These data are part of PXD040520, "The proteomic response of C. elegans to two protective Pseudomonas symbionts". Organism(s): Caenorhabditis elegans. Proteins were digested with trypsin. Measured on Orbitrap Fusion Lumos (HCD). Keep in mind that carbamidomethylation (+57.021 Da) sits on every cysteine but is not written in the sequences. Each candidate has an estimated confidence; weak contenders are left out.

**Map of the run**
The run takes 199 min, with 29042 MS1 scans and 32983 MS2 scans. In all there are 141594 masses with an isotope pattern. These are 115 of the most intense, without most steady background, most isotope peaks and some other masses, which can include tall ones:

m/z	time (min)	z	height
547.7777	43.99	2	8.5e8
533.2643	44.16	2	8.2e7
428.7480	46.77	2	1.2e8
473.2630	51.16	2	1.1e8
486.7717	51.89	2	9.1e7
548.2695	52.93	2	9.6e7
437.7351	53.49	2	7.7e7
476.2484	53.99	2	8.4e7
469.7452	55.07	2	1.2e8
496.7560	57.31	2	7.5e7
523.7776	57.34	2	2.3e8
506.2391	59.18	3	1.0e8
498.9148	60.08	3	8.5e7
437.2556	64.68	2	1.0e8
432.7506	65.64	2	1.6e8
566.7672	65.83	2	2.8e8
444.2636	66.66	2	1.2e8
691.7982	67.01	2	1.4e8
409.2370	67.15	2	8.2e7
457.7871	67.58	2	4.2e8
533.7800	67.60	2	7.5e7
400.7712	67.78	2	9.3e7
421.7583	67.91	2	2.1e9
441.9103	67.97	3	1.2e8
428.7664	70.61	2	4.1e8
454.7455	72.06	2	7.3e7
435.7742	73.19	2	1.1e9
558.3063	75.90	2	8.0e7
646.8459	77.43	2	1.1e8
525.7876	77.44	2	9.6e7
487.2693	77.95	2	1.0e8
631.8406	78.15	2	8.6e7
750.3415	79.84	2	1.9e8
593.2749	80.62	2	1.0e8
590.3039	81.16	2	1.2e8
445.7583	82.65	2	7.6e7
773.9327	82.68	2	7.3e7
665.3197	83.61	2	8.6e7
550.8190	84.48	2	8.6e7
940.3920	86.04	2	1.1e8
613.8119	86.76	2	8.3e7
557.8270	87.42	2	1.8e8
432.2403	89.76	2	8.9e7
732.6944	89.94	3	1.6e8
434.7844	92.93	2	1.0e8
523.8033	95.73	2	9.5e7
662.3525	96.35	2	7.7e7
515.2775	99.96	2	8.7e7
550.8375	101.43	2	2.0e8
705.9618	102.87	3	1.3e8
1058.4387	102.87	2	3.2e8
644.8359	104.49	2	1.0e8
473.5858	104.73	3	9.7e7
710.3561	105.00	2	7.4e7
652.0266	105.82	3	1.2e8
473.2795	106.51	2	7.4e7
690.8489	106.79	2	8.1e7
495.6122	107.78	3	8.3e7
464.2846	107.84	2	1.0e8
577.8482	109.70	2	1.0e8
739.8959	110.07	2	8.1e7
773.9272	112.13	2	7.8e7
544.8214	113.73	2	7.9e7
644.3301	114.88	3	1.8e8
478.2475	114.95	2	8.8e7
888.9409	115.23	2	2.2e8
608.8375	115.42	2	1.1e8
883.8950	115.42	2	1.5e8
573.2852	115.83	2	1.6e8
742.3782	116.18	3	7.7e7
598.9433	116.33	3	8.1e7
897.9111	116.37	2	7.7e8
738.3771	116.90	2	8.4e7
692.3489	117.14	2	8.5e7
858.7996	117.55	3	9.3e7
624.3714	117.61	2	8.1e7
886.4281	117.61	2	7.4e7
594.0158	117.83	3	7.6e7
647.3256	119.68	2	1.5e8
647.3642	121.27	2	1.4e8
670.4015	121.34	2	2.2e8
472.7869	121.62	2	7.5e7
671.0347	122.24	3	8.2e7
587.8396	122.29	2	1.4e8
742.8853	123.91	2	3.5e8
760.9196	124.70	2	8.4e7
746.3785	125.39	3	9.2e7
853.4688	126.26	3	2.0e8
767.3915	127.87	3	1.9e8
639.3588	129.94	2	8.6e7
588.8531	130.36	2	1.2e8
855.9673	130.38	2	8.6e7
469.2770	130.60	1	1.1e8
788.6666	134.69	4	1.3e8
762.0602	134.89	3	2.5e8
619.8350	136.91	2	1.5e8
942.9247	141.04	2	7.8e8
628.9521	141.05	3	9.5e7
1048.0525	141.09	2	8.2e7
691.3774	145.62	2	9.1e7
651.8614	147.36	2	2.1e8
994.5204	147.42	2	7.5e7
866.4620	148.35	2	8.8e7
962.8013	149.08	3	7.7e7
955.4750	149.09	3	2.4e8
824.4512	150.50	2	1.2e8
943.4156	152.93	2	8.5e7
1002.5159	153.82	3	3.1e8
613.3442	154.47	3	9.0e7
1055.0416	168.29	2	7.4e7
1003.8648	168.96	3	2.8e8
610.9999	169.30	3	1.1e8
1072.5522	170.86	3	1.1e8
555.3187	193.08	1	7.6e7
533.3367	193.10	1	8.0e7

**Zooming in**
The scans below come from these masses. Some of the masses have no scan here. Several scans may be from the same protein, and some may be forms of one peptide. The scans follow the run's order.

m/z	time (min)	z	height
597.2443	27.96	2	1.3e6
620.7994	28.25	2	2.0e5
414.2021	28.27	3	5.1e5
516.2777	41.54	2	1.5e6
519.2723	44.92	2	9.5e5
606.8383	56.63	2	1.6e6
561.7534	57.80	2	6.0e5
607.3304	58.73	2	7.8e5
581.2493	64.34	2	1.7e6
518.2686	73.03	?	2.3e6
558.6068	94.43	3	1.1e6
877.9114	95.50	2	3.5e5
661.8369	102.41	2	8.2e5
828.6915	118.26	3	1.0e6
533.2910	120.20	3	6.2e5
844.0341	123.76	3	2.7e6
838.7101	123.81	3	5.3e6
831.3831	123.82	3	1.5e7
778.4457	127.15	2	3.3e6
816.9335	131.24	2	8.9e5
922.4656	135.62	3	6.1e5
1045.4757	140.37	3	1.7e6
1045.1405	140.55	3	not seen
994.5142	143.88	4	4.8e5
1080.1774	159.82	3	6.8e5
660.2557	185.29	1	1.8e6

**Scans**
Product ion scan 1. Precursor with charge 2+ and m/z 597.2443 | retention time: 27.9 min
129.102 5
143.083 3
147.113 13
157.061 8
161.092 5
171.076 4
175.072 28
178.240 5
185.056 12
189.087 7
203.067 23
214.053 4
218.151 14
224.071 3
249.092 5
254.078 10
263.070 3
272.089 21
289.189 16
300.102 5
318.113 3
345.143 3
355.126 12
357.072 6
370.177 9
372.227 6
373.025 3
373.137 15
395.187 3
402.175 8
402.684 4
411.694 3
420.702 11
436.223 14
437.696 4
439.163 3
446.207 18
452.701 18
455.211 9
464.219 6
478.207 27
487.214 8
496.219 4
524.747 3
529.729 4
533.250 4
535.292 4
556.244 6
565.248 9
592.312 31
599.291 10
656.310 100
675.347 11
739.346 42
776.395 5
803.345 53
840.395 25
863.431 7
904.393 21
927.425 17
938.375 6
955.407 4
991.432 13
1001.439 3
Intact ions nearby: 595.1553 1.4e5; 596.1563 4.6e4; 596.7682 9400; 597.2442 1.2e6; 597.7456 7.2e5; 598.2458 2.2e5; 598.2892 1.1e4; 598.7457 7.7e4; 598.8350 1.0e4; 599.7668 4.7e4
Sequence: DSSTM[+15.9949]GYM[+15.9949]AAK 0.99
Explained peaks: 129.102 = y(1)-H2O | 143.083 = internal AA | 147.113 = y(1) | 161.092 = internal ST-CO | 171.076 = internal ST-H2O | 175.072 = a(2) | 185.056 = b(2)-H2O | 189.087 = internal ST | 203.067 = b(2) | 218.151 = y(2) | 249.092 = internal TM[+15.9949] | 272.089 = b(3)-H2O | 289.189 = y(3) | 370.177 = y(7)-CH4SO^2 | 372.227 = y(4)-CH4SO | 373.137 = b(4)-H2O | 402.175 = y(7)^2 | 420.702 = y(8)-CH4SO^2 | 436.223 = y(4) | 439.163 = internal GYM[+15.9949]A | 452.701 = y(8)^2 | 464.219 = y(9)-CH4SO^2 | 487.214 = y(9)-H2O^2 | 496.219 = y(9)^2 | 535.292 = y(5)-CH4SO | 565.248 = precursor-CH4SO^2 | 592.312 = y(6)-CH4SO | 599.291 = y(5) | 656.310 = y(6) | 739.346 = y(7)-CH4SO | 803.345 = y(7) | 840.395 = y(8)-CH4SO | 904.393 = y(8) | 927.425 = y(9)-CH4SO | 991.432 = y(9)

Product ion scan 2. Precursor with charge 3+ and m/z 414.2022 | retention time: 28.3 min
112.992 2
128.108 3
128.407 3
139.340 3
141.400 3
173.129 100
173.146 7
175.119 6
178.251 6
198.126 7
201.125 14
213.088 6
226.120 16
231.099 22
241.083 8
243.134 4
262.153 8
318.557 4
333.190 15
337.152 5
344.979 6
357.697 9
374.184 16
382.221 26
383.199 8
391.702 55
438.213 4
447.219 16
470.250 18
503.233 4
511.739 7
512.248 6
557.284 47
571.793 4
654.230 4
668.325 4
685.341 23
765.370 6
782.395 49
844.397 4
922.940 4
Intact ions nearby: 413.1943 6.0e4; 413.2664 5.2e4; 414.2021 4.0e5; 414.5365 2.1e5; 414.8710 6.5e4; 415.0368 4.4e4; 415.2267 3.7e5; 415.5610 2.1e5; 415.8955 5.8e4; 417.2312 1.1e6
Sequence: SLEEPQSHASR 0.99
Explained peaks: 173.129 = a(2) | 175.119 = y(1) | 198.126 = internal PQ-CO | 201.125 = b(2) | 226.120 = internal PQ | 243.134 = internal LE | 262.153 = y(2) | 333.190 = y(3) | 391.702 = y(7)^2 | 447.219 = y(8)-H2O^2 | 470.250 = y(4) | 511.739 = y(9)-H2O^2 | 557.284 = y(5) | 685.341 = y(6) | 765.370 = y(7)-NH3 | 782.395 = y(7)

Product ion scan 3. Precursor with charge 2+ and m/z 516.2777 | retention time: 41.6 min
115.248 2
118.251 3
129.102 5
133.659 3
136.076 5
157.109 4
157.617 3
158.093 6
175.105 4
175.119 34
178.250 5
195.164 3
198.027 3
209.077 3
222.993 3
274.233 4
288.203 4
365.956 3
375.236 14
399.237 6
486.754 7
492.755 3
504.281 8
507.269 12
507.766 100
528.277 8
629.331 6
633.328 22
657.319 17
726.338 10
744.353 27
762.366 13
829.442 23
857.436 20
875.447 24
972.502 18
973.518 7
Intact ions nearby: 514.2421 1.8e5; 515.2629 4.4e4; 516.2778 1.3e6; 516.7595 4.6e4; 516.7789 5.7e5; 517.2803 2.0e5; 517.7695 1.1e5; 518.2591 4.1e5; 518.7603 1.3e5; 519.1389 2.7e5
Sequence: RLEEESLR 0.99
Explained peaks: 157.109 = y(1)-H2O | 158.093 = y(1)-NH3 | 175.119 = y(1) | 288.203 = y(2) | 375.236 = y(3) | 399.237 = b(3) | 504.281 = y(4) | 507.269 = precursor-H2O^2 | 507.766 = precursor-NH3^2 | 528.277 = b(4) | 633.328 = y(5) | 657.319 = b(5) | 726.338 = b(6)-H2O | 744.353 = b(6) | 762.366 = y(6) | 829.442 = a(7) | 857.436 = b(7) | 875.447 = y(7)

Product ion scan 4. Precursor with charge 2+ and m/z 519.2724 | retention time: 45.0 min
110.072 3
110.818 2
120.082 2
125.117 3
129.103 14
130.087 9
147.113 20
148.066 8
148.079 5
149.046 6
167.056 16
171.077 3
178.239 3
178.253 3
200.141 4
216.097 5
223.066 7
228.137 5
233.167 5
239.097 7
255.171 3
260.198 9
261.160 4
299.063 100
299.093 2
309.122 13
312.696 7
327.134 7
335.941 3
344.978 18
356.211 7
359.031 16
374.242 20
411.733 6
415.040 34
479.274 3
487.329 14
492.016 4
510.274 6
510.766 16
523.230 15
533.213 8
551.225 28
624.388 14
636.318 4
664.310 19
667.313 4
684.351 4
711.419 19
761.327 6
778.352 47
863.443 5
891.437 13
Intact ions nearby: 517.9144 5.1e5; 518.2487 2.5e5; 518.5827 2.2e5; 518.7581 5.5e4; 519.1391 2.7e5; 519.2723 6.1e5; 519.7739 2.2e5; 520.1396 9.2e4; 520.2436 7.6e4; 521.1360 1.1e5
Sequence: [-17.0265]-QSQSHINIK 0.99
Explained peaks: 110.072 = imm(H) | 129.103 = y(1)-H2O | 130.087 = y(1)-NH3 | 147.113 = y(1) | 171.077 = a(2) | 200.141 = internal IN-CO | 216.097 = internal SQ | 228.137 = internal IN | 260.198 = y(2) | 309.122 = b(3)-H2O | 312.696 = y(5)^2 | 327.134 = b(3) | 356.211 = y(6)^2 | 374.242 = y(3) | 411.733 = y(7)-NH3^2 | 487.329 = y(4) | 510.274 = precursor-H2O^2 | 510.766 = precursor-NH3^2 | 523.230 = a(5) | 533.213 = b(5)-H2O | 551.225 = b(5) | 624.388 = y(5) | 636.318 = a(6) | 664.310 = b(6) | 711.419 = y(6) | 761.327 = b(7)-NH3 | 778.352 = b(7) | 863.443 = a(8) | 891.437 = b(8)

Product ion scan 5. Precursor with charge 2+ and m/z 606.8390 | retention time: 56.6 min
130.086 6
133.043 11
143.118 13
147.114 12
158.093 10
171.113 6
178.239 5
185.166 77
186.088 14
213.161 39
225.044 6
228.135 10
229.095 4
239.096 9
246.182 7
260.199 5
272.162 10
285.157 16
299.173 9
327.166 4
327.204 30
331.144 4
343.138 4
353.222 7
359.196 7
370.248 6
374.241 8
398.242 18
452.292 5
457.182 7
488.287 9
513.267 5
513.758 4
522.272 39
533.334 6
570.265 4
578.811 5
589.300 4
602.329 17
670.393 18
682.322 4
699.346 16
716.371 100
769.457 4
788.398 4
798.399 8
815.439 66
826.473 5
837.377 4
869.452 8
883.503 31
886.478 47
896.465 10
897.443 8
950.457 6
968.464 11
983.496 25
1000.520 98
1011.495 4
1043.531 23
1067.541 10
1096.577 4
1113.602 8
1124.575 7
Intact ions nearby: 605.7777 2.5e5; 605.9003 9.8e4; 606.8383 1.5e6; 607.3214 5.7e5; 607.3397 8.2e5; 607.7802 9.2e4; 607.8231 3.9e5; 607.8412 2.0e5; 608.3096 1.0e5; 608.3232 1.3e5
Sequence: VLNAVNNNNLK 0.99
Explained peaks: 130.086 = y(1)-NH3 | 143.118 = internal AV-CO | 147.114 = y(1) | 158.093 = internal NA-CO | 171.113 = internal AV | 185.166 = a(2) | 186.088 = internal NA | 213.161 = b(2) | 228.135 = internal LN | 229.095 = internal NN | 260.199 = y(2) | 285.157 = internal NAV | 299.173 = internal LNA | 327.204 = b(3) | 343.138 = internal NNN | 370.248 = a(4) | 374.241 = y(3) | 398.242 = b(4) | 457.182 = internal NNNN | 488.287 = y(4) | 602.329 = y(5) | 699.346 = y(6)-NH3 | 716.371 = y(6) | 815.439 = y(7) | 869.452 = y(8)-NH3 | 886.478 = y(8) | 983.496 = y(9)-NH3 | 1000.520 = y(9) | 1096.577 = y(10)-NH3 | 1113.602 = y(10)

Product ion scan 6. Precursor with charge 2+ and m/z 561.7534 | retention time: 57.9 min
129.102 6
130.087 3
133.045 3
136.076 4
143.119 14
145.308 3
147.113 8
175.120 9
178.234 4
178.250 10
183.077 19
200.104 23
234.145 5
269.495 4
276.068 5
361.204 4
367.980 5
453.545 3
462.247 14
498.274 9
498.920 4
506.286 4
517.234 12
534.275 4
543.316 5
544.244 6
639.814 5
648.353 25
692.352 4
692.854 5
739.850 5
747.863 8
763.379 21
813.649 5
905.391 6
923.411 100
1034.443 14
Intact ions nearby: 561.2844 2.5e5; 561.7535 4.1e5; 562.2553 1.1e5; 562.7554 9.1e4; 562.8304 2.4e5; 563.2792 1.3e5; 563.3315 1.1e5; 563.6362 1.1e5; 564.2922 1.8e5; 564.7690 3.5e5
Sequence: AQCDSVTWR 0.99
Explained peaks: 133.045 = imm(C(cam)) | 175.120 = y(1) | 183.077 = b(2)-NH3 | 200.104 = b(2) | 276.068 = internal CD | 361.204 = y(2) | 462.247 = y(3) | 517.234 = y(8)-H2O^2 | 648.353 = y(5) | 763.379 = y(6) | 905.391 = y(7)-H2O | 923.411 = y(7) | 1034.443 = y(8)-NH3

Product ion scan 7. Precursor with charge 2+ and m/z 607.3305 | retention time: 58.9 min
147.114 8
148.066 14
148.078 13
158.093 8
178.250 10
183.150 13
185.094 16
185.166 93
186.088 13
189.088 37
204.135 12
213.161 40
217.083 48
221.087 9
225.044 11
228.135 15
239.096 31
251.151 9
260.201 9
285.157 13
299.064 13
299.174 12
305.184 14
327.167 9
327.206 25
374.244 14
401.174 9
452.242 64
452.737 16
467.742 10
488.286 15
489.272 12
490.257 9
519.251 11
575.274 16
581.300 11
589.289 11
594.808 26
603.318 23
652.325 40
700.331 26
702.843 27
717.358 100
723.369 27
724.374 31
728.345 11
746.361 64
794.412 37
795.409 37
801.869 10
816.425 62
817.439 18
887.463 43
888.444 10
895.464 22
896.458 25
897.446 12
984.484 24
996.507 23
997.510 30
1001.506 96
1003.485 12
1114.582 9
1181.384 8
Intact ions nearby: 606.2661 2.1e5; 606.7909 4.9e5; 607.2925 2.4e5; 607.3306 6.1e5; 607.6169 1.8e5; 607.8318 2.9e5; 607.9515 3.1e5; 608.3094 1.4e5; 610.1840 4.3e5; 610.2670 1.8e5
Compared with scan 5, this peptide measures about 0.98 Da heavier. The peaks in common include scan 5's b(2), b(3), y(1), y(2) and y(3). Shifted by that mass: that scan's y(4) to 489.272, y(5) to 603.318, y(6) to 717.358, y(7) to 816.425, y(8) to 887.463.
Sequence: VLNAVNNN[+0.9840]NLK 0.55; alternatively VLNAVNN[+0.9840]NNLK 0.40
Positional isomers that this scan does not fully resolve.
Explained peaks for the leading candidate: 147.114 = y(1) | 185.166 = a(2) | 213.161 = b(2) | 260.201 = y(2) | 285.157 = internal NAV | 299.174 = internal LNA | 327.206 = b(3) | 374.244 = y(3) | 489.272 = y(4) | 603.318 = y(5) | 700.331 = y(6)-NH3 | 717.358 = y(6) | 816.425 = y(7) | 887.463 = y(8) | 984.484 = y(9)-NH3 | 1001.506 = y(9) | 1114.582 = y(10)

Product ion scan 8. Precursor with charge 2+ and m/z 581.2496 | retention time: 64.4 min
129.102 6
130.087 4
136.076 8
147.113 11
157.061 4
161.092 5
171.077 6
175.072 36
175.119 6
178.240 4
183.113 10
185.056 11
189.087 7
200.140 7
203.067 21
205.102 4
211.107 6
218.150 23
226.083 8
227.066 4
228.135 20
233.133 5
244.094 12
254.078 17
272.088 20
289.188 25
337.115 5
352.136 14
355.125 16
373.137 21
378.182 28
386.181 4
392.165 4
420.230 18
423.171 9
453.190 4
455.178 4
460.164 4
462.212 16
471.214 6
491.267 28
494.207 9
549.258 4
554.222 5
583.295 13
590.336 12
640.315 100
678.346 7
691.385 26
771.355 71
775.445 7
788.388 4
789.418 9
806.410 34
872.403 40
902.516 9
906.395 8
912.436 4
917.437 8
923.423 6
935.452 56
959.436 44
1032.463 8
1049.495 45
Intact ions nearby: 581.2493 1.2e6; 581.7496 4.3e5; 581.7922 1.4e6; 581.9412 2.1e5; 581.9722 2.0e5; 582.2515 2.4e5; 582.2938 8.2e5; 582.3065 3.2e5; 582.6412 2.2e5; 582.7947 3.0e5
Relative to scan 1, the neutral mass is about 31.99 Da lighter. Shared peaks include that scan's b(2), y(1), y(2) and y(3). Moved by the same mass, divided by the ion's charge: that scan's y(7) to 771.355, y(7)^2 to 386.181, y(8) to 872.403, y(9) to 959.436.
Sequence: DSSTMGYMAAK 0.99
Explained peaks: 129.102 = y(1)-H2O | 130.087 = y(1)-NH3 | 136.076 = imm(Y) | 147.113 = y(1) | 161.092 = internal ST-CO | 171.077 = internal ST-H2O | 175.072 = a(2) | 185.056 = b(2)-H2O | 189.087 = internal ST | 200.140 = y(2)-H2O | 203.067 = b(2) | 218.150 = y(2) | 272.088 = b(3)-H2O | 289.188 = y(3) | 352.136 = internal MGY | 373.137 = b(4)-H2O | 386.181 = y(7)^2 | 420.230 = y(4) | 423.171 = internal GYMA | 471.214 = y(9)-H2O^2 | 583.295 = y(5) | 640.315 = y(6) | 771.355 = y(7) | 872.403 = y(8) | 959.436 = y(9)
Probably co-isolated: INEDTVICAK [z=2] - 228.135 = b(2) | 378.182 = y(3) | 491.267 = y(4) | 590.336 = y(5) | 691.385 = y(6) | 806.410 = y(7) | 935.452 = y(8) | 1049.495 = y(9)

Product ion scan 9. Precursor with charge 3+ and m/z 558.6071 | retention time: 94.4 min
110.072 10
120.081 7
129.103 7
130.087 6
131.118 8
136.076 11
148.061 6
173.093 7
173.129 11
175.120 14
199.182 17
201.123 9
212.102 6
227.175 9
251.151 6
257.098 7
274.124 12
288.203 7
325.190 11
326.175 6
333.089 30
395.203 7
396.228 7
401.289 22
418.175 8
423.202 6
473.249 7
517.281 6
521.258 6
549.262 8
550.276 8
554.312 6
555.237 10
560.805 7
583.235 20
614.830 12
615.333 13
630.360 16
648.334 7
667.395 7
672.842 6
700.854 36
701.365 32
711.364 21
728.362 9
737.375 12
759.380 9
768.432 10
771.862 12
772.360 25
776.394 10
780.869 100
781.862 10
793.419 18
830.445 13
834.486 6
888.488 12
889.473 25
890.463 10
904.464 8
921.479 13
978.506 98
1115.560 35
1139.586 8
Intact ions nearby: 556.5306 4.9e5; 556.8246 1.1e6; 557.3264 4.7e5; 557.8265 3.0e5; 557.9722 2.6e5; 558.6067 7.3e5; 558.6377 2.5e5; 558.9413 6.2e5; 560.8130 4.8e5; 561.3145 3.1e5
Sequence: ICGDIHGQYNDLLR 0.99
Explained peaks: 110.072 = imm(H) | 136.076 = imm(Y) | 175.120 = y(1) | 199.182 = internal LL-CO | 227.175 = internal LL | 251.151 = internal IH | 274.124 = b(2) | 288.203 = y(2) | 333.089 = internal CGD | 401.289 = y(3) | 423.202 = internal GDIH | 614.830 = y(10)^2 | 615.333 = y(10)^2 13C | 630.360 = y(5) | 700.854 = y(12)^2 | 771.862 = y(13)-H2O^2 | 772.360 = y(13)-NH3^2 | 776.394 = y(6)-NH3 | 780.869 = y(13)^2 | 793.419 = y(6) | 904.464 = y(7)-NH3 | 921.479 = y(7) | 978.506 = y(8) | 1115.560 = y(9)

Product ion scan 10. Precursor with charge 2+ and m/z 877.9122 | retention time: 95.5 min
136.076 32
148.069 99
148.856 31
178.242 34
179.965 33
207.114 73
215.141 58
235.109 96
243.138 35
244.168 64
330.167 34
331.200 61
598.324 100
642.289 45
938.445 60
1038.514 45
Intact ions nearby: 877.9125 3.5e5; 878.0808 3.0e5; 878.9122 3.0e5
Sequence: LESCVEVTDEYVSPK 0.90
Explained peaks: 136.076 = imm(Y) | 215.141 = a(2) | 243.138 = b(2) | 244.168 = y(2) | 330.167 = b(3) | 331.200 = y(3) | 938.445 = y(8)

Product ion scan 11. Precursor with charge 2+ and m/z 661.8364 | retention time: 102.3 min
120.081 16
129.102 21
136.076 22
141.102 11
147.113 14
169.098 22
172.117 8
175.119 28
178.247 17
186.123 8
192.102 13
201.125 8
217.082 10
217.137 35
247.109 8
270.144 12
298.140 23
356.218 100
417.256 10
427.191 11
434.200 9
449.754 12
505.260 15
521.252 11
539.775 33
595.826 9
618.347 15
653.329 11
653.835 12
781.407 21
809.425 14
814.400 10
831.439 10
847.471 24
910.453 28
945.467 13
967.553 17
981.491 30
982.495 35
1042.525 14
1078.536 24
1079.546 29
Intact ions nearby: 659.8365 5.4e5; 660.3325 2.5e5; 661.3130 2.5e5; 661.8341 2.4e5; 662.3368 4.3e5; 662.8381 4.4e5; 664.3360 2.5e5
Sequence: MIPAEYITEGAK 0.99
Explained peaks: 129.102 = y(1)-H2O | 136.076 = imm(Y) | 147.113 = y(1) | 201.125 = y(2)-NH3 | 217.137 = a(2) | 298.140 = internal PAE | 505.260 = y(5) | 539.775 = y(10)^2 | 618.347 = y(6) | 653.329 = precursor-NH3^2 | 653.835 = precursor-NH3^2 13C | 781.407 = y(7) | 910.453 = y(8) | 981.491 = y(9) | 982.495 = y(9) 13C | 1078.536 = y(10) | 1079.546 = y(10) 13C

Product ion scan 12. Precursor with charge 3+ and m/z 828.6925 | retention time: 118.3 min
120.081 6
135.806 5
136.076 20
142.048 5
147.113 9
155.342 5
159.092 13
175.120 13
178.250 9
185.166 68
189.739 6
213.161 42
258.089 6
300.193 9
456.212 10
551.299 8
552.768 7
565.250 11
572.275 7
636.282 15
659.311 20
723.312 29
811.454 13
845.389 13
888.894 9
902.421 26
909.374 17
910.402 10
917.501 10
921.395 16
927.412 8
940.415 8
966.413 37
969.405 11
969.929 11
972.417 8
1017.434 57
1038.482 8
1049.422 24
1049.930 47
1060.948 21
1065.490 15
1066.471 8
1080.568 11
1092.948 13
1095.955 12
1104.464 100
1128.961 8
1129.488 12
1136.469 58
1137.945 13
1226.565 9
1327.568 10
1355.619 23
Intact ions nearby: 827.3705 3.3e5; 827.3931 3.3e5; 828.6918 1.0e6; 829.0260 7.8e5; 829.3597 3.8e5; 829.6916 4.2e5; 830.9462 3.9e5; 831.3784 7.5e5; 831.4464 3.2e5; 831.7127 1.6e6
Sequence: unknown

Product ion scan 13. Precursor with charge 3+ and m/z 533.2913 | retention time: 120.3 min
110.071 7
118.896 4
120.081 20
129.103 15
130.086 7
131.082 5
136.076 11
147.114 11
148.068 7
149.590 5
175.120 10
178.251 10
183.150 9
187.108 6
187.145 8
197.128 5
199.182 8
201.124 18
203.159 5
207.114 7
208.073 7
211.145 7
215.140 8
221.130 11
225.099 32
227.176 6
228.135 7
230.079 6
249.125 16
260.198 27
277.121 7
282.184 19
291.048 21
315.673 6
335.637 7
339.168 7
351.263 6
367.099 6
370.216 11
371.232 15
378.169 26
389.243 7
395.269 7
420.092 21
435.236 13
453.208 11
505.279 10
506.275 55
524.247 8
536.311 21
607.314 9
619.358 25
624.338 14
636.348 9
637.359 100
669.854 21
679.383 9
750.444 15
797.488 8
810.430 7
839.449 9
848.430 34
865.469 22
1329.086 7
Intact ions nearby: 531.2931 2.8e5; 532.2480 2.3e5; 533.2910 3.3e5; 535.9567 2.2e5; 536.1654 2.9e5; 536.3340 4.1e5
Sequence: SHPLALNDITFEIK 0.99
Explained peaks: 110.071 = imm(H) | 120.081 = imm(F) | 129.103 = y(1)-H2O | 130.086 = y(1)-NH3 | 147.114 = y(1) | 183.150 = internal PL-CO | 187.145 = internal IT-CO | 197.128 = internal IT-H2O | 211.145 = internal PL | 215.140 = internal IT | 221.130 = internal TF-CO | 225.099 = b(2) | 228.135 = internal LN | 230.079 = internal ND | 249.125 = internal TF | 260.198 = y(2) | 277.121 = internal FE | 282.184 = internal PLA | 371.232 = y(3)-H2O | 378.169 = internal TFE | 389.243 = y(3) | 395.269 = internal PLAL | 435.236 = b(4) | 506.275 = b(5) | 536.311 = y(4) | 619.358 = b(6) | 624.338 = internal PLALND | 637.359 = y(5) | 750.444 = y(6) | 848.430 = b(8) | 865.469 = y(7)

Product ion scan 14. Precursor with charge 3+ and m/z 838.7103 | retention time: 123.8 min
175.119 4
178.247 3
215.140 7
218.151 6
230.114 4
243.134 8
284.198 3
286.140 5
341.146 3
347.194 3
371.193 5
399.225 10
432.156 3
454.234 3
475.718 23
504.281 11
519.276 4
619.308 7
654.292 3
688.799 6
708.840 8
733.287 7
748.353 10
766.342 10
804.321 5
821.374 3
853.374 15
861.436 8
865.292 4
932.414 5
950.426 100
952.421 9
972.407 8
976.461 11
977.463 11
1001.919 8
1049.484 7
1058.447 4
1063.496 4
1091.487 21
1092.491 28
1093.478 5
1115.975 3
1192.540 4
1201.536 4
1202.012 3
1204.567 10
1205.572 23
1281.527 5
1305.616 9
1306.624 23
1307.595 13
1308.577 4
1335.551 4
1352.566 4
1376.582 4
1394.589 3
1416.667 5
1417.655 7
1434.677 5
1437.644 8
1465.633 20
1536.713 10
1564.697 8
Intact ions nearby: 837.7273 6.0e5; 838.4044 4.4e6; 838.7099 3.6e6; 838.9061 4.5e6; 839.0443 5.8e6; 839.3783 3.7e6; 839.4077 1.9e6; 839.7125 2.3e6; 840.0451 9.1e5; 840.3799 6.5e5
Sequence: LGLDIGDDEIEDSAVPSSCTAEAK with a sodium ion in place of a proton (+21.982 Da); the site is not settled 0.90
Explained peaks: 215.140 = internal EI-CO | 218.151 = y(2) | 243.134 = internal EI | 284.198 = b(3) | 286.140 = internal GLD | 347.194 = y(3) | 371.193 = internal VPSS | 399.225 = b(4) | 432.156 = internal PSSC | 475.718 = y(9)^2 | 519.276 = y(5) | 766.342 = y(7) | 821.374 = b(8) | 853.374 = y(8) | 1001.919 = y(19)^2 | 1058.447 = y(20)^2 | 1063.496 = b(10) | 1115.975 = y(21)^2 | 1192.540 = b(11) | 1376.582 = b(13)-H2O | 1394.589 = b(13) | 1437.644 = a(14) | 1465.633 = b(14) | 1536.713 = a(15) | 1564.697 = b(15)

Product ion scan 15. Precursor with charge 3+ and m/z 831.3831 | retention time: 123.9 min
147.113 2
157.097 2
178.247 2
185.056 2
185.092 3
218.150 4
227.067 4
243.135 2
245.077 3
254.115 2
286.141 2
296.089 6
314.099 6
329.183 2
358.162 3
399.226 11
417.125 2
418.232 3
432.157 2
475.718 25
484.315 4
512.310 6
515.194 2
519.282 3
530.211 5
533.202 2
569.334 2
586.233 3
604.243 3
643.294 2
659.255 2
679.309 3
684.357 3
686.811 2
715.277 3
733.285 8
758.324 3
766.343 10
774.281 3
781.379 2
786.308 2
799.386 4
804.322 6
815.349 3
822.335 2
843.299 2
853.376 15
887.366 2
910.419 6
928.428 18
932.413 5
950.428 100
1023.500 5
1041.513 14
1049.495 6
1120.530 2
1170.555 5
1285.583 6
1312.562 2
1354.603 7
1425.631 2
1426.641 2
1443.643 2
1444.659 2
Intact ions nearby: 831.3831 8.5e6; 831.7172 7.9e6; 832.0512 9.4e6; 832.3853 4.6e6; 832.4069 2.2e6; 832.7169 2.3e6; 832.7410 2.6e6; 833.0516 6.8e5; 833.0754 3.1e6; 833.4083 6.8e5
Compared with scan 14, the neutral mass is about 21.98 Da lighter. Recurring here: scan 14's b(4), y(2), y(5), y(7), y(8) and y(9)^2. Moved by the same mass: that scan's b(8) to 799.386, b(10) to 1041.513, b(11) to 1170.555, b(14) to 1443.643.
Sequence: LGLDIGDDEIEDSAVPSSCTAEAK 0.99
Explained peaks: 147.113 = y(1) | 157.097 = internal PS-CO | 185.092 = internal PS | 218.150 = y(2) | 227.067 = internal DE-H2O | 243.135 = internal EI | 245.077 = internal DE | 286.141 = internal GLD | 329.183 = y(3)-H2O | 358.162 = internal DEI | 399.226 = b(4) | 417.125 = internal GDDE | 418.232 = y(4) | 432.157 = internal PSSC | 475.718 = y(9)^2 | 484.315 = a(5) | 512.310 = b(5) | 519.282 = y(5) | 533.202 = internal PSSCT | 569.334 = b(6) | 604.243 = internal PSSCTA | 679.309 = y(6) | 684.357 = b(7) | 766.343 = y(7) | 781.379 = b(8)-H2O | 799.386 = b(8) | 853.376 = y(8) | 910.419 = b(9)-H2O | 928.428 = b(9) | 932.413 = y(9)-H2O | 950.428 = y(9) | 1023.500 = b(10)-H2O | 1041.513 = b(10) | 1049.495 = y(10) | 1120.530 = y(11) | 1170.555 = b(11) | 1285.583 = b(12) | 1354.603 = b(13)-H2O | 1425.631 = b(14)-H2O | 1426.641 = b(14)-H2O 13C | 1443.643 = b(14) | 1444.659 = b(14) 13C

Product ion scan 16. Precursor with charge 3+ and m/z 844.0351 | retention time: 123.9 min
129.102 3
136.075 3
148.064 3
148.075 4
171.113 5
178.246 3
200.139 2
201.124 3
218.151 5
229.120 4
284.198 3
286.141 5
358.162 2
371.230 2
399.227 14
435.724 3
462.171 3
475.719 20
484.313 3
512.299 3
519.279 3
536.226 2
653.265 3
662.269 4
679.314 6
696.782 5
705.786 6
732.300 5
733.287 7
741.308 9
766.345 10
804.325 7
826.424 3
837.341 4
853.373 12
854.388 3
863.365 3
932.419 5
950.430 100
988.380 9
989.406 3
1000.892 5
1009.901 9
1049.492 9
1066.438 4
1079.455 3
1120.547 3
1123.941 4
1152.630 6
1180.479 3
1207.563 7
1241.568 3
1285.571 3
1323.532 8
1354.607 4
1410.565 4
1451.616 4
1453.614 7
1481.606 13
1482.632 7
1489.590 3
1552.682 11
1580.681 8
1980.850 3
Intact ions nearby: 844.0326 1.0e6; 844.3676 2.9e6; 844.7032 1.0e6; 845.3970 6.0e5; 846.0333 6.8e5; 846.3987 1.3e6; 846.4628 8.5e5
Relative to scan 15, the neutral mass is about 37.96 Da heavier. Recurring here: scan 15's y(5), y(6), y(7), y(8), y(9), y(9)^2, y(10) and y(11). Shifted by that mass: that scan's b(8) to 837.341, b(10) to 1079.455, b(12) to 1323.532, b(14) to 1481.606.
Sequence: LGLDIGDDEIEDSAVPSSCTAEAK plus a potassium ion in place of a proton (+37.956 Da), site not determined 0.90
Explained peaks: 129.102 = y(1)-H2O | 171.113 = b(2) | 200.139 = y(2)-H2O | 201.124 = y(2)-NH3 | 218.151 = y(2) | 229.120 = internal LD | 284.198 = b(3) | 286.141 = internal GLD | 358.162 = internal DEI | 371.230 = a(4) | 399.227 = b(4) | 475.719 = y(9)^2 | 484.313 = a(5) | 512.299 = b(5) | 519.279 = y(5) | 662.269 = y(6)-NH3 | 679.314 = y(6) | 766.345 = y(7) | 837.341 = b(8) | 853.373 = y(8) | 932.419 = y(9)-H2O | 950.430 = y(9) | 1000.892 = y(19)-H2O^2 | 1009.901 = y(19)^2 | 1049.492 = y(10) | 1066.438 = y(20)^2 | 1079.455 = b(10) | 1120.547 = y(11) | 1123.941 = y(21)^2 | 1180.479 = y(22)^2 | 1207.563 = y(12) | 1323.532 = b(12) | 1410.565 = b(13) | 1451.616 = y(14) | 1453.614 = a(14) | 1481.606 = b(14) | 1552.682 = a(15) | 1580.681 = b(15)

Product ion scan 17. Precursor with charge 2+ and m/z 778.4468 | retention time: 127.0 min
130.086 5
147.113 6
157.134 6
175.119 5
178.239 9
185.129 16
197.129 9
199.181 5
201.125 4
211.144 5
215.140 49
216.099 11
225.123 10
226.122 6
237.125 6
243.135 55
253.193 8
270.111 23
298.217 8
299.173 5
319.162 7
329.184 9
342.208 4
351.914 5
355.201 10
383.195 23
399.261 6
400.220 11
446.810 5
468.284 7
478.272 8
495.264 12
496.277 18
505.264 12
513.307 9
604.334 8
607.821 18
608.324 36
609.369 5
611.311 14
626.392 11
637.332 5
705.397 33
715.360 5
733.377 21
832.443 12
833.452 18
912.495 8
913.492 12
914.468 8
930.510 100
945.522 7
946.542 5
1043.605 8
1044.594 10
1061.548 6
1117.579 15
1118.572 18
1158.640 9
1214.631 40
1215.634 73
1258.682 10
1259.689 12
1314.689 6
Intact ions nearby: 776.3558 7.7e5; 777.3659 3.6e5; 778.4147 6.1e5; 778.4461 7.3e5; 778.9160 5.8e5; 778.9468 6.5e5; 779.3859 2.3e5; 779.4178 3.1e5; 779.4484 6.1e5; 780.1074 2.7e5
Sequence: ALITNLPGAPISNFK 0.99
Explained peaks: 130.086 = y(1)-NH3 | 147.113 = y(1) | 157.134 = a(2) | 185.129 = b(2) | 226.122 = internal PGA | 298.217 = b(3) | 329.184 = internal ITN | 399.261 = b(4) | 495.264 = y(4) | 496.277 = b(5)-NH3 | 513.307 = b(5) | 609.369 = b(6)-NH3 | 626.392 = b(6) | 705.397 = y(6) | 833.452 = y(8) | 912.495 = y(9)-H2O | 913.492 = y(9)-NH3 | 930.510 = y(9) | 1043.605 = y(10) | 1044.594 = b(11)-NH3 | 1258.682 = y(12) | 1259.689 = y(12) 13C

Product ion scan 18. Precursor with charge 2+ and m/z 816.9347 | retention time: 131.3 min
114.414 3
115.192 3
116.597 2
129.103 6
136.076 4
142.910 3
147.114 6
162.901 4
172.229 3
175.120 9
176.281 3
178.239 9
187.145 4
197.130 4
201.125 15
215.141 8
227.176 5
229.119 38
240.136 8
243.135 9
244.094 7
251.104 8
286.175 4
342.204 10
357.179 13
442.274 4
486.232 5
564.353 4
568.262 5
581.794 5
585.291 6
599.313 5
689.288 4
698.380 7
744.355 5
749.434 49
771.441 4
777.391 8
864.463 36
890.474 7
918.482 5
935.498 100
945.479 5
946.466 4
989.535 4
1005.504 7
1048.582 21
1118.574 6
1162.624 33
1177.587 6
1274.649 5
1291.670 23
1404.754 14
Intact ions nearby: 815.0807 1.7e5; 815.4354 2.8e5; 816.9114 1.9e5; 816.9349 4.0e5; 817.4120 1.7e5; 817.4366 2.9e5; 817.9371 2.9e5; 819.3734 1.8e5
Sequence: VELENIADGQYLLR 0.99
Explained peaks: 136.076 = imm(Y) | 175.120 = y(1) | 201.125 = a(2) | 215.141 = internal EL-CO | 227.176 = internal LL | 229.119 = b(2) | 243.135 = internal EL | 244.094 = internal EN | 342.204 = b(3) | 357.179 = internal LEN | 564.353 = y(4) | 568.262 = b(5)-NH3 | 585.291 = b(5) | 698.380 = b(6) | 749.434 = y(6) | 864.463 = y(7) | 935.498 = y(8) | 1048.582 = y(9) | 1162.624 = y(10) | 1274.649 = y(11)-NH3 | 1291.670 = y(11) | 1404.754 = y(12)

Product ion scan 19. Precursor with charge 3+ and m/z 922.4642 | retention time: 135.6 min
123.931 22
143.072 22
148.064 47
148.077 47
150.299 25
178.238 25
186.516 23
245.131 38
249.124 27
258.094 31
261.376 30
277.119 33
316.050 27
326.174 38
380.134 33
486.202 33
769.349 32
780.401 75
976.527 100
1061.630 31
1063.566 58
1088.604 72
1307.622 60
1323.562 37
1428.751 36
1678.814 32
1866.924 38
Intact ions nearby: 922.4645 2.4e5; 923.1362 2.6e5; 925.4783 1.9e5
Sequence: KYTPEVLGTVPCLDESPVTNYLNR 0.60
Explained peaks: 326.174 = internal PEV | 486.202 = internal PCLD | 780.401 = y(6) | 976.527 = y(8) | 1063.566 = y(9) | 1088.604 = b(10) | 1307.622 = y(11)

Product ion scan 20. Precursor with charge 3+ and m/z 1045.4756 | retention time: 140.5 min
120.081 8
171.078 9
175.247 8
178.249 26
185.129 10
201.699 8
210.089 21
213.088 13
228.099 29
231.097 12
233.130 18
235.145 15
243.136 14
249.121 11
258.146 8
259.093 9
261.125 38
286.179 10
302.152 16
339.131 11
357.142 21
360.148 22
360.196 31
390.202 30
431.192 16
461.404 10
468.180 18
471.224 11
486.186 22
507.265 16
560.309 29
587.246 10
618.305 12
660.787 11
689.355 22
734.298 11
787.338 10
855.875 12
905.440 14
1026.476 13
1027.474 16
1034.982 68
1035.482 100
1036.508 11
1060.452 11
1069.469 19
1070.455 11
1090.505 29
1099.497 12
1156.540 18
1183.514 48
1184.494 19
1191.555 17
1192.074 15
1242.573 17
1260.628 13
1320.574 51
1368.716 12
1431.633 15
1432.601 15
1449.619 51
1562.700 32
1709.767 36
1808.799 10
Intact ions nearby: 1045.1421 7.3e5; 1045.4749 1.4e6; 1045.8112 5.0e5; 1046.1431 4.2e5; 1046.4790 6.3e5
Sequence: GSTEEFTAIEPYVFIEHNCGYEGLNEK via the M+1 peak 0.99
Explained peaks: 120.081 = imm(F) | 185.129 = internal AI | 228.099 = b(3)-H2O | 233.130 = internal PY-CO | 243.136 = internal IE | 258.146 = y(2)-H2O | 259.093 = internal EE | 261.125 = internal PY | 286.179 = internal TAI | 357.142 = b(4)-H2O | 360.196 = internal PYV | 390.202 = y(3) | 486.186 = b(5)-H2O | 507.265 = internal PYVF | 560.309 = y(5) | 660.787 = y(11)^2 | 689.355 = y(6) | 734.298 = b(7)-H2O | 1026.476 = y(17)-NH3^2 | 1034.982 = y(17)^2 | 1035.482 = y(17)^2 13C | 1069.469 = y(9) | 1090.505 = y(18)-H2O^2 | 1099.497 = y(18)^2 | 1183.514 = y(10) | 1191.555 = y(20)^2 | 1320.574 = y(11) | 1432.601 = y(12)-NH3 | 1449.619 = y(12) | 1562.700 = y(13) | 1709.767 = y(14)

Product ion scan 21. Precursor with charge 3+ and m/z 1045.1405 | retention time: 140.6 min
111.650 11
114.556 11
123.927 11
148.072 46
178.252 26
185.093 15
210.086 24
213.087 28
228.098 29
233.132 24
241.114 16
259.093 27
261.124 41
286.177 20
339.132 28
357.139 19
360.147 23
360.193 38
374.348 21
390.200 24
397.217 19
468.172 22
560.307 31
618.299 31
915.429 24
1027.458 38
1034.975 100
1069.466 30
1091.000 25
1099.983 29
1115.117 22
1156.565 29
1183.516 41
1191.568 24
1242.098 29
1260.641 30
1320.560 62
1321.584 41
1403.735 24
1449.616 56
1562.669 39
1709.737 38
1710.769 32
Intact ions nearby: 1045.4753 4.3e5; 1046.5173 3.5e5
Sequence: GSTEEFTAIEPYVFIEHNCGYEGLNEK 0.90
Explained peaks: 228.098 = b(3)-H2O | 259.093 = internal EE | 261.124 = internal PY | 286.177 = internal TAI | 357.139 = b(4)-H2O | 360.193 = internal PYV | 390.200 = y(3) | 560.307 = y(5) | 1034.975 = y(17)^2 | 1069.466 = y(9) | 1091.000 = y(18)-NH3^2 | 1183.516 = y(10) | 1191.568 = y(20)^2 | 1242.098 = y(21)^2 | 1320.560 = y(11) | 1449.616 = y(12) | 1562.669 = y(13) | 1709.737 = y(14)

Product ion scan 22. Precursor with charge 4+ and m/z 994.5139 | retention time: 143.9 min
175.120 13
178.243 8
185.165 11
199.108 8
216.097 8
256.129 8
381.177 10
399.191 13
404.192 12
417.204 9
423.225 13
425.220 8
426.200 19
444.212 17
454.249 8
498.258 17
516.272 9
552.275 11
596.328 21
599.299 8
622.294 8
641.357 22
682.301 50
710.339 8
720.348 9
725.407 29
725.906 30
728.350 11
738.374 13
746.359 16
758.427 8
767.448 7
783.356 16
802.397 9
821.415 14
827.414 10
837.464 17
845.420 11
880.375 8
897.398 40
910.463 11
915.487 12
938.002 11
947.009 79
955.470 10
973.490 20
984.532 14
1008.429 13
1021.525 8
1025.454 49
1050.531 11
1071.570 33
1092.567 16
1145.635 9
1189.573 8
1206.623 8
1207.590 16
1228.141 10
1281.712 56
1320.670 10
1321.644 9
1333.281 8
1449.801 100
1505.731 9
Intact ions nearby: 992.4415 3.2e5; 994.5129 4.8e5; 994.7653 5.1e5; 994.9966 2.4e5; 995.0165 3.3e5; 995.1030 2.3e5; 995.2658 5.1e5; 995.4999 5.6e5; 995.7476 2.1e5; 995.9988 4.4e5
Sequence: VDTTVTEVQPPVEESVTATVPTSSAPAPISFAAVAAAAHR 0.90
Explained peaks: 175.120 = y(1) | 199.108 = internal PT | 256.129 = internal SAP | 399.191 = b(4)-H2O | 417.204 = b(4) | 423.225 = internal PPVE | 444.212 = internal PTSSA | 454.249 = y(4) | 498.258 = b(5)-H2O | 516.272 = b(5) | 596.328 = y(6) | 599.299 = b(6)-H2O | 641.357 = y(13)^2 | 725.407 = y(15)^2 | 725.906 = y(15)^2 13C | 728.350 = b(7)-H2O | 746.359 = b(7) | 827.414 = b(8)-H2O | 837.464 = y(9) | 845.420 = b(8) | 938.002 = y(20)-H2O^2 | 947.009 = y(20)^2 | 955.470 = b(9)-H2O | 973.490 = b(9) | 984.532 = y(10) | 1071.570 = y(11) | 1281.712 = y(13) | 1449.801 = y(15)

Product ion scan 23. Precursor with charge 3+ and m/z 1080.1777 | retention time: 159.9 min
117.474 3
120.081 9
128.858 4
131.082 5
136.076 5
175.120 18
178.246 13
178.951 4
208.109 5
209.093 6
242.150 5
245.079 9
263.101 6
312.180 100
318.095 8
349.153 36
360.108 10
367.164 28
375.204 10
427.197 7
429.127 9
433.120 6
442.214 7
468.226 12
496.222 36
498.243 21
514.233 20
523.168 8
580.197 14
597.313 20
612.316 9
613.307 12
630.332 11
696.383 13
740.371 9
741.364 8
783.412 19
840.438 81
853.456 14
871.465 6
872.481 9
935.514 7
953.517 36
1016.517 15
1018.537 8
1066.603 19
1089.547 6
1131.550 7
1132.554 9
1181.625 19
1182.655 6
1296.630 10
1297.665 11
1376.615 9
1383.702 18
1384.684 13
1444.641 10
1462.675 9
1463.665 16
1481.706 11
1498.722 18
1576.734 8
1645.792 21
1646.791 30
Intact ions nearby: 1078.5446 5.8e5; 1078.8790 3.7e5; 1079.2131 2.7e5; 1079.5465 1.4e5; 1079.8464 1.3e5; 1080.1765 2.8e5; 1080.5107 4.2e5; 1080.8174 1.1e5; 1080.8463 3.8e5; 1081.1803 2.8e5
Sequence: QPGTFVQLYDEDSIFDSDDLLGSVVADHR 0.99
Explained peaks: 120.081 = imm(F) | 136.076 = imm(Y) | 175.120 = y(1) | 208.109 = b(2)-H2O | 209.093 = b(2)-NH3 | 242.150 = internal QL | 245.079 = internal DE | 263.101 = internal FD | 312.180 = y(2) | 318.095 = internal DSD | 360.108 = internal DED | 367.164 = b(4)-NH3 | 375.204 = internal FVQ | 433.120 = internal DSDD | 498.243 = y(4) | 514.233 = b(5)-NH3 | 523.168 = internal YDED | 597.313 = y(5) | 612.316 = b(6)-H2O | 613.307 = b(6)-NH3 | 630.332 = b(6) | 696.383 = y(6) | 740.371 = b(7)-H2O | 741.364 = b(7)-NH3 | 783.412 = y(7) | 840.438 = y(8) | 853.456 = b(8)-H2O | 871.465 = b(8) | 935.514 = y(9)-H2O | 953.517 = y(9) | 1016.517 = b(9)-H2O | 1066.603 = y(10) | 1131.550 = b(10)-H2O | 1132.554 = b(10)-H2O 13C | 1181.625 = y(11) | 1376.615 = b(12)-NH3 | 1383.702 = y(13) | 1462.675 = b(13)-H2O | 1481.706 = y(14)-NH3 | 1498.722 = y(14) | 1576.734 = b(14)-NH3 | 1645.792 = y(15) | 1646.791 = y(15) 13C

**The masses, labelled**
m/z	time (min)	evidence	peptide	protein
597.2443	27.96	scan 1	DSSTM[+15.9949]GYM[+15.9949]AAK	hsp-90
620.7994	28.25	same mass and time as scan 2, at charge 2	SLEEPQSHASR	hsp-90
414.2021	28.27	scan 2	SLEEPQSHASR	hsp-90
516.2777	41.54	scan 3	RLEEESLR	ttr-14
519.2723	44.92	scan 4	[-17.0265]-QSQSHINIK	ctsa-1.2
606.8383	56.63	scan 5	VLNAVNNNNLK	ctsa-1.2
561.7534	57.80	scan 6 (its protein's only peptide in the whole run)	AQCDSVTWR	phat-4 (rests on one peptide)
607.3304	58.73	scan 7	VLNAVNNN[+0.9840]NLK (site uncertain)	ctsa-1.2
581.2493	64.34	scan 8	DSSTMGYMAAK	hsp-90
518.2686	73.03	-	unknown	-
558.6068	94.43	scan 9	ICGDIHGQYNDLLR	gsp-1
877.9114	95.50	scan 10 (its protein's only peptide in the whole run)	LESCVEVTDEYVSPK	acl-6 (rests on one peptide)
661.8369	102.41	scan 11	MIPAEYITEGAK	ttr-14
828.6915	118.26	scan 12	unknown	-
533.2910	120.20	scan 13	SHPLALNDITFEIK	mrp-5
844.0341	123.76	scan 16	LGLDIGDDEIEDSAVPSSCTAEAK, carrying a potassium ion in place of a proton (+37.956 Da) at an undetermined site	hsp-90
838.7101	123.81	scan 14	LGLDIGDDEIEDSAVPSSCTAEAK with a sodium ion in place of a proton (+21.982 Da) (unlocalised)	hsp-90
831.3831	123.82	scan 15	LGLDIGDDEIEDSAVPSSCTAEAK	hsp-90
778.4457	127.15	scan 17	ALITNLPGAPISNFK	ctsa-1.2
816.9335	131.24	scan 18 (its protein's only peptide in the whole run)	VELENIADGQYLLR	emc-3 (rests on one peptide)
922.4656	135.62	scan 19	KYTPEVLGTVPCLDESPVTNYLNR (uncertain)	ctsa-1.2, if the peptide is right
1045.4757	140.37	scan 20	GSTEEFTAIEPYVFIEHNCGYEGLNEK via the M+1 peak	ttr-14
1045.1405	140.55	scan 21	GSTEEFTAIEPYVFIEHNCGYEGLNEK	ttr-14
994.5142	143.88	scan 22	VDTTVTEVQPPVEESVTATVPTSSAPAPISFAAVAAAAHR	pqn-59
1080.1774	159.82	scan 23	QPGTFVQLYDEDSIFDSDDLLGSVVADHR	ttr-14
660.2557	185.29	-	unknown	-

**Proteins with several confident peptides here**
- Scans 1, 2, 8, 14, 15 and 16: 3 peptides of Heat shock protein 90 (hsp-90, Q18688). These scans cover residues 591-601, 647-657 and 664-687 of its 702 residues.
- Scans 3, 11, 20, 21 and 23: 4 peptides of Transthyretin-like family protein (ttr-14, Q22192). These scans cover residues 37-65, 72-98, 104-115 and 252-259 of its 406 residues.
- Scans 4, 5, 7 and 17: 3 peptides of Serine carboxypeptidase ctsa-1.2 (ctsa-1.2, P52715). These scans cover residues 22-36, 185-193 and 358-368 of its 454 residues. Scan 19 may belong here too.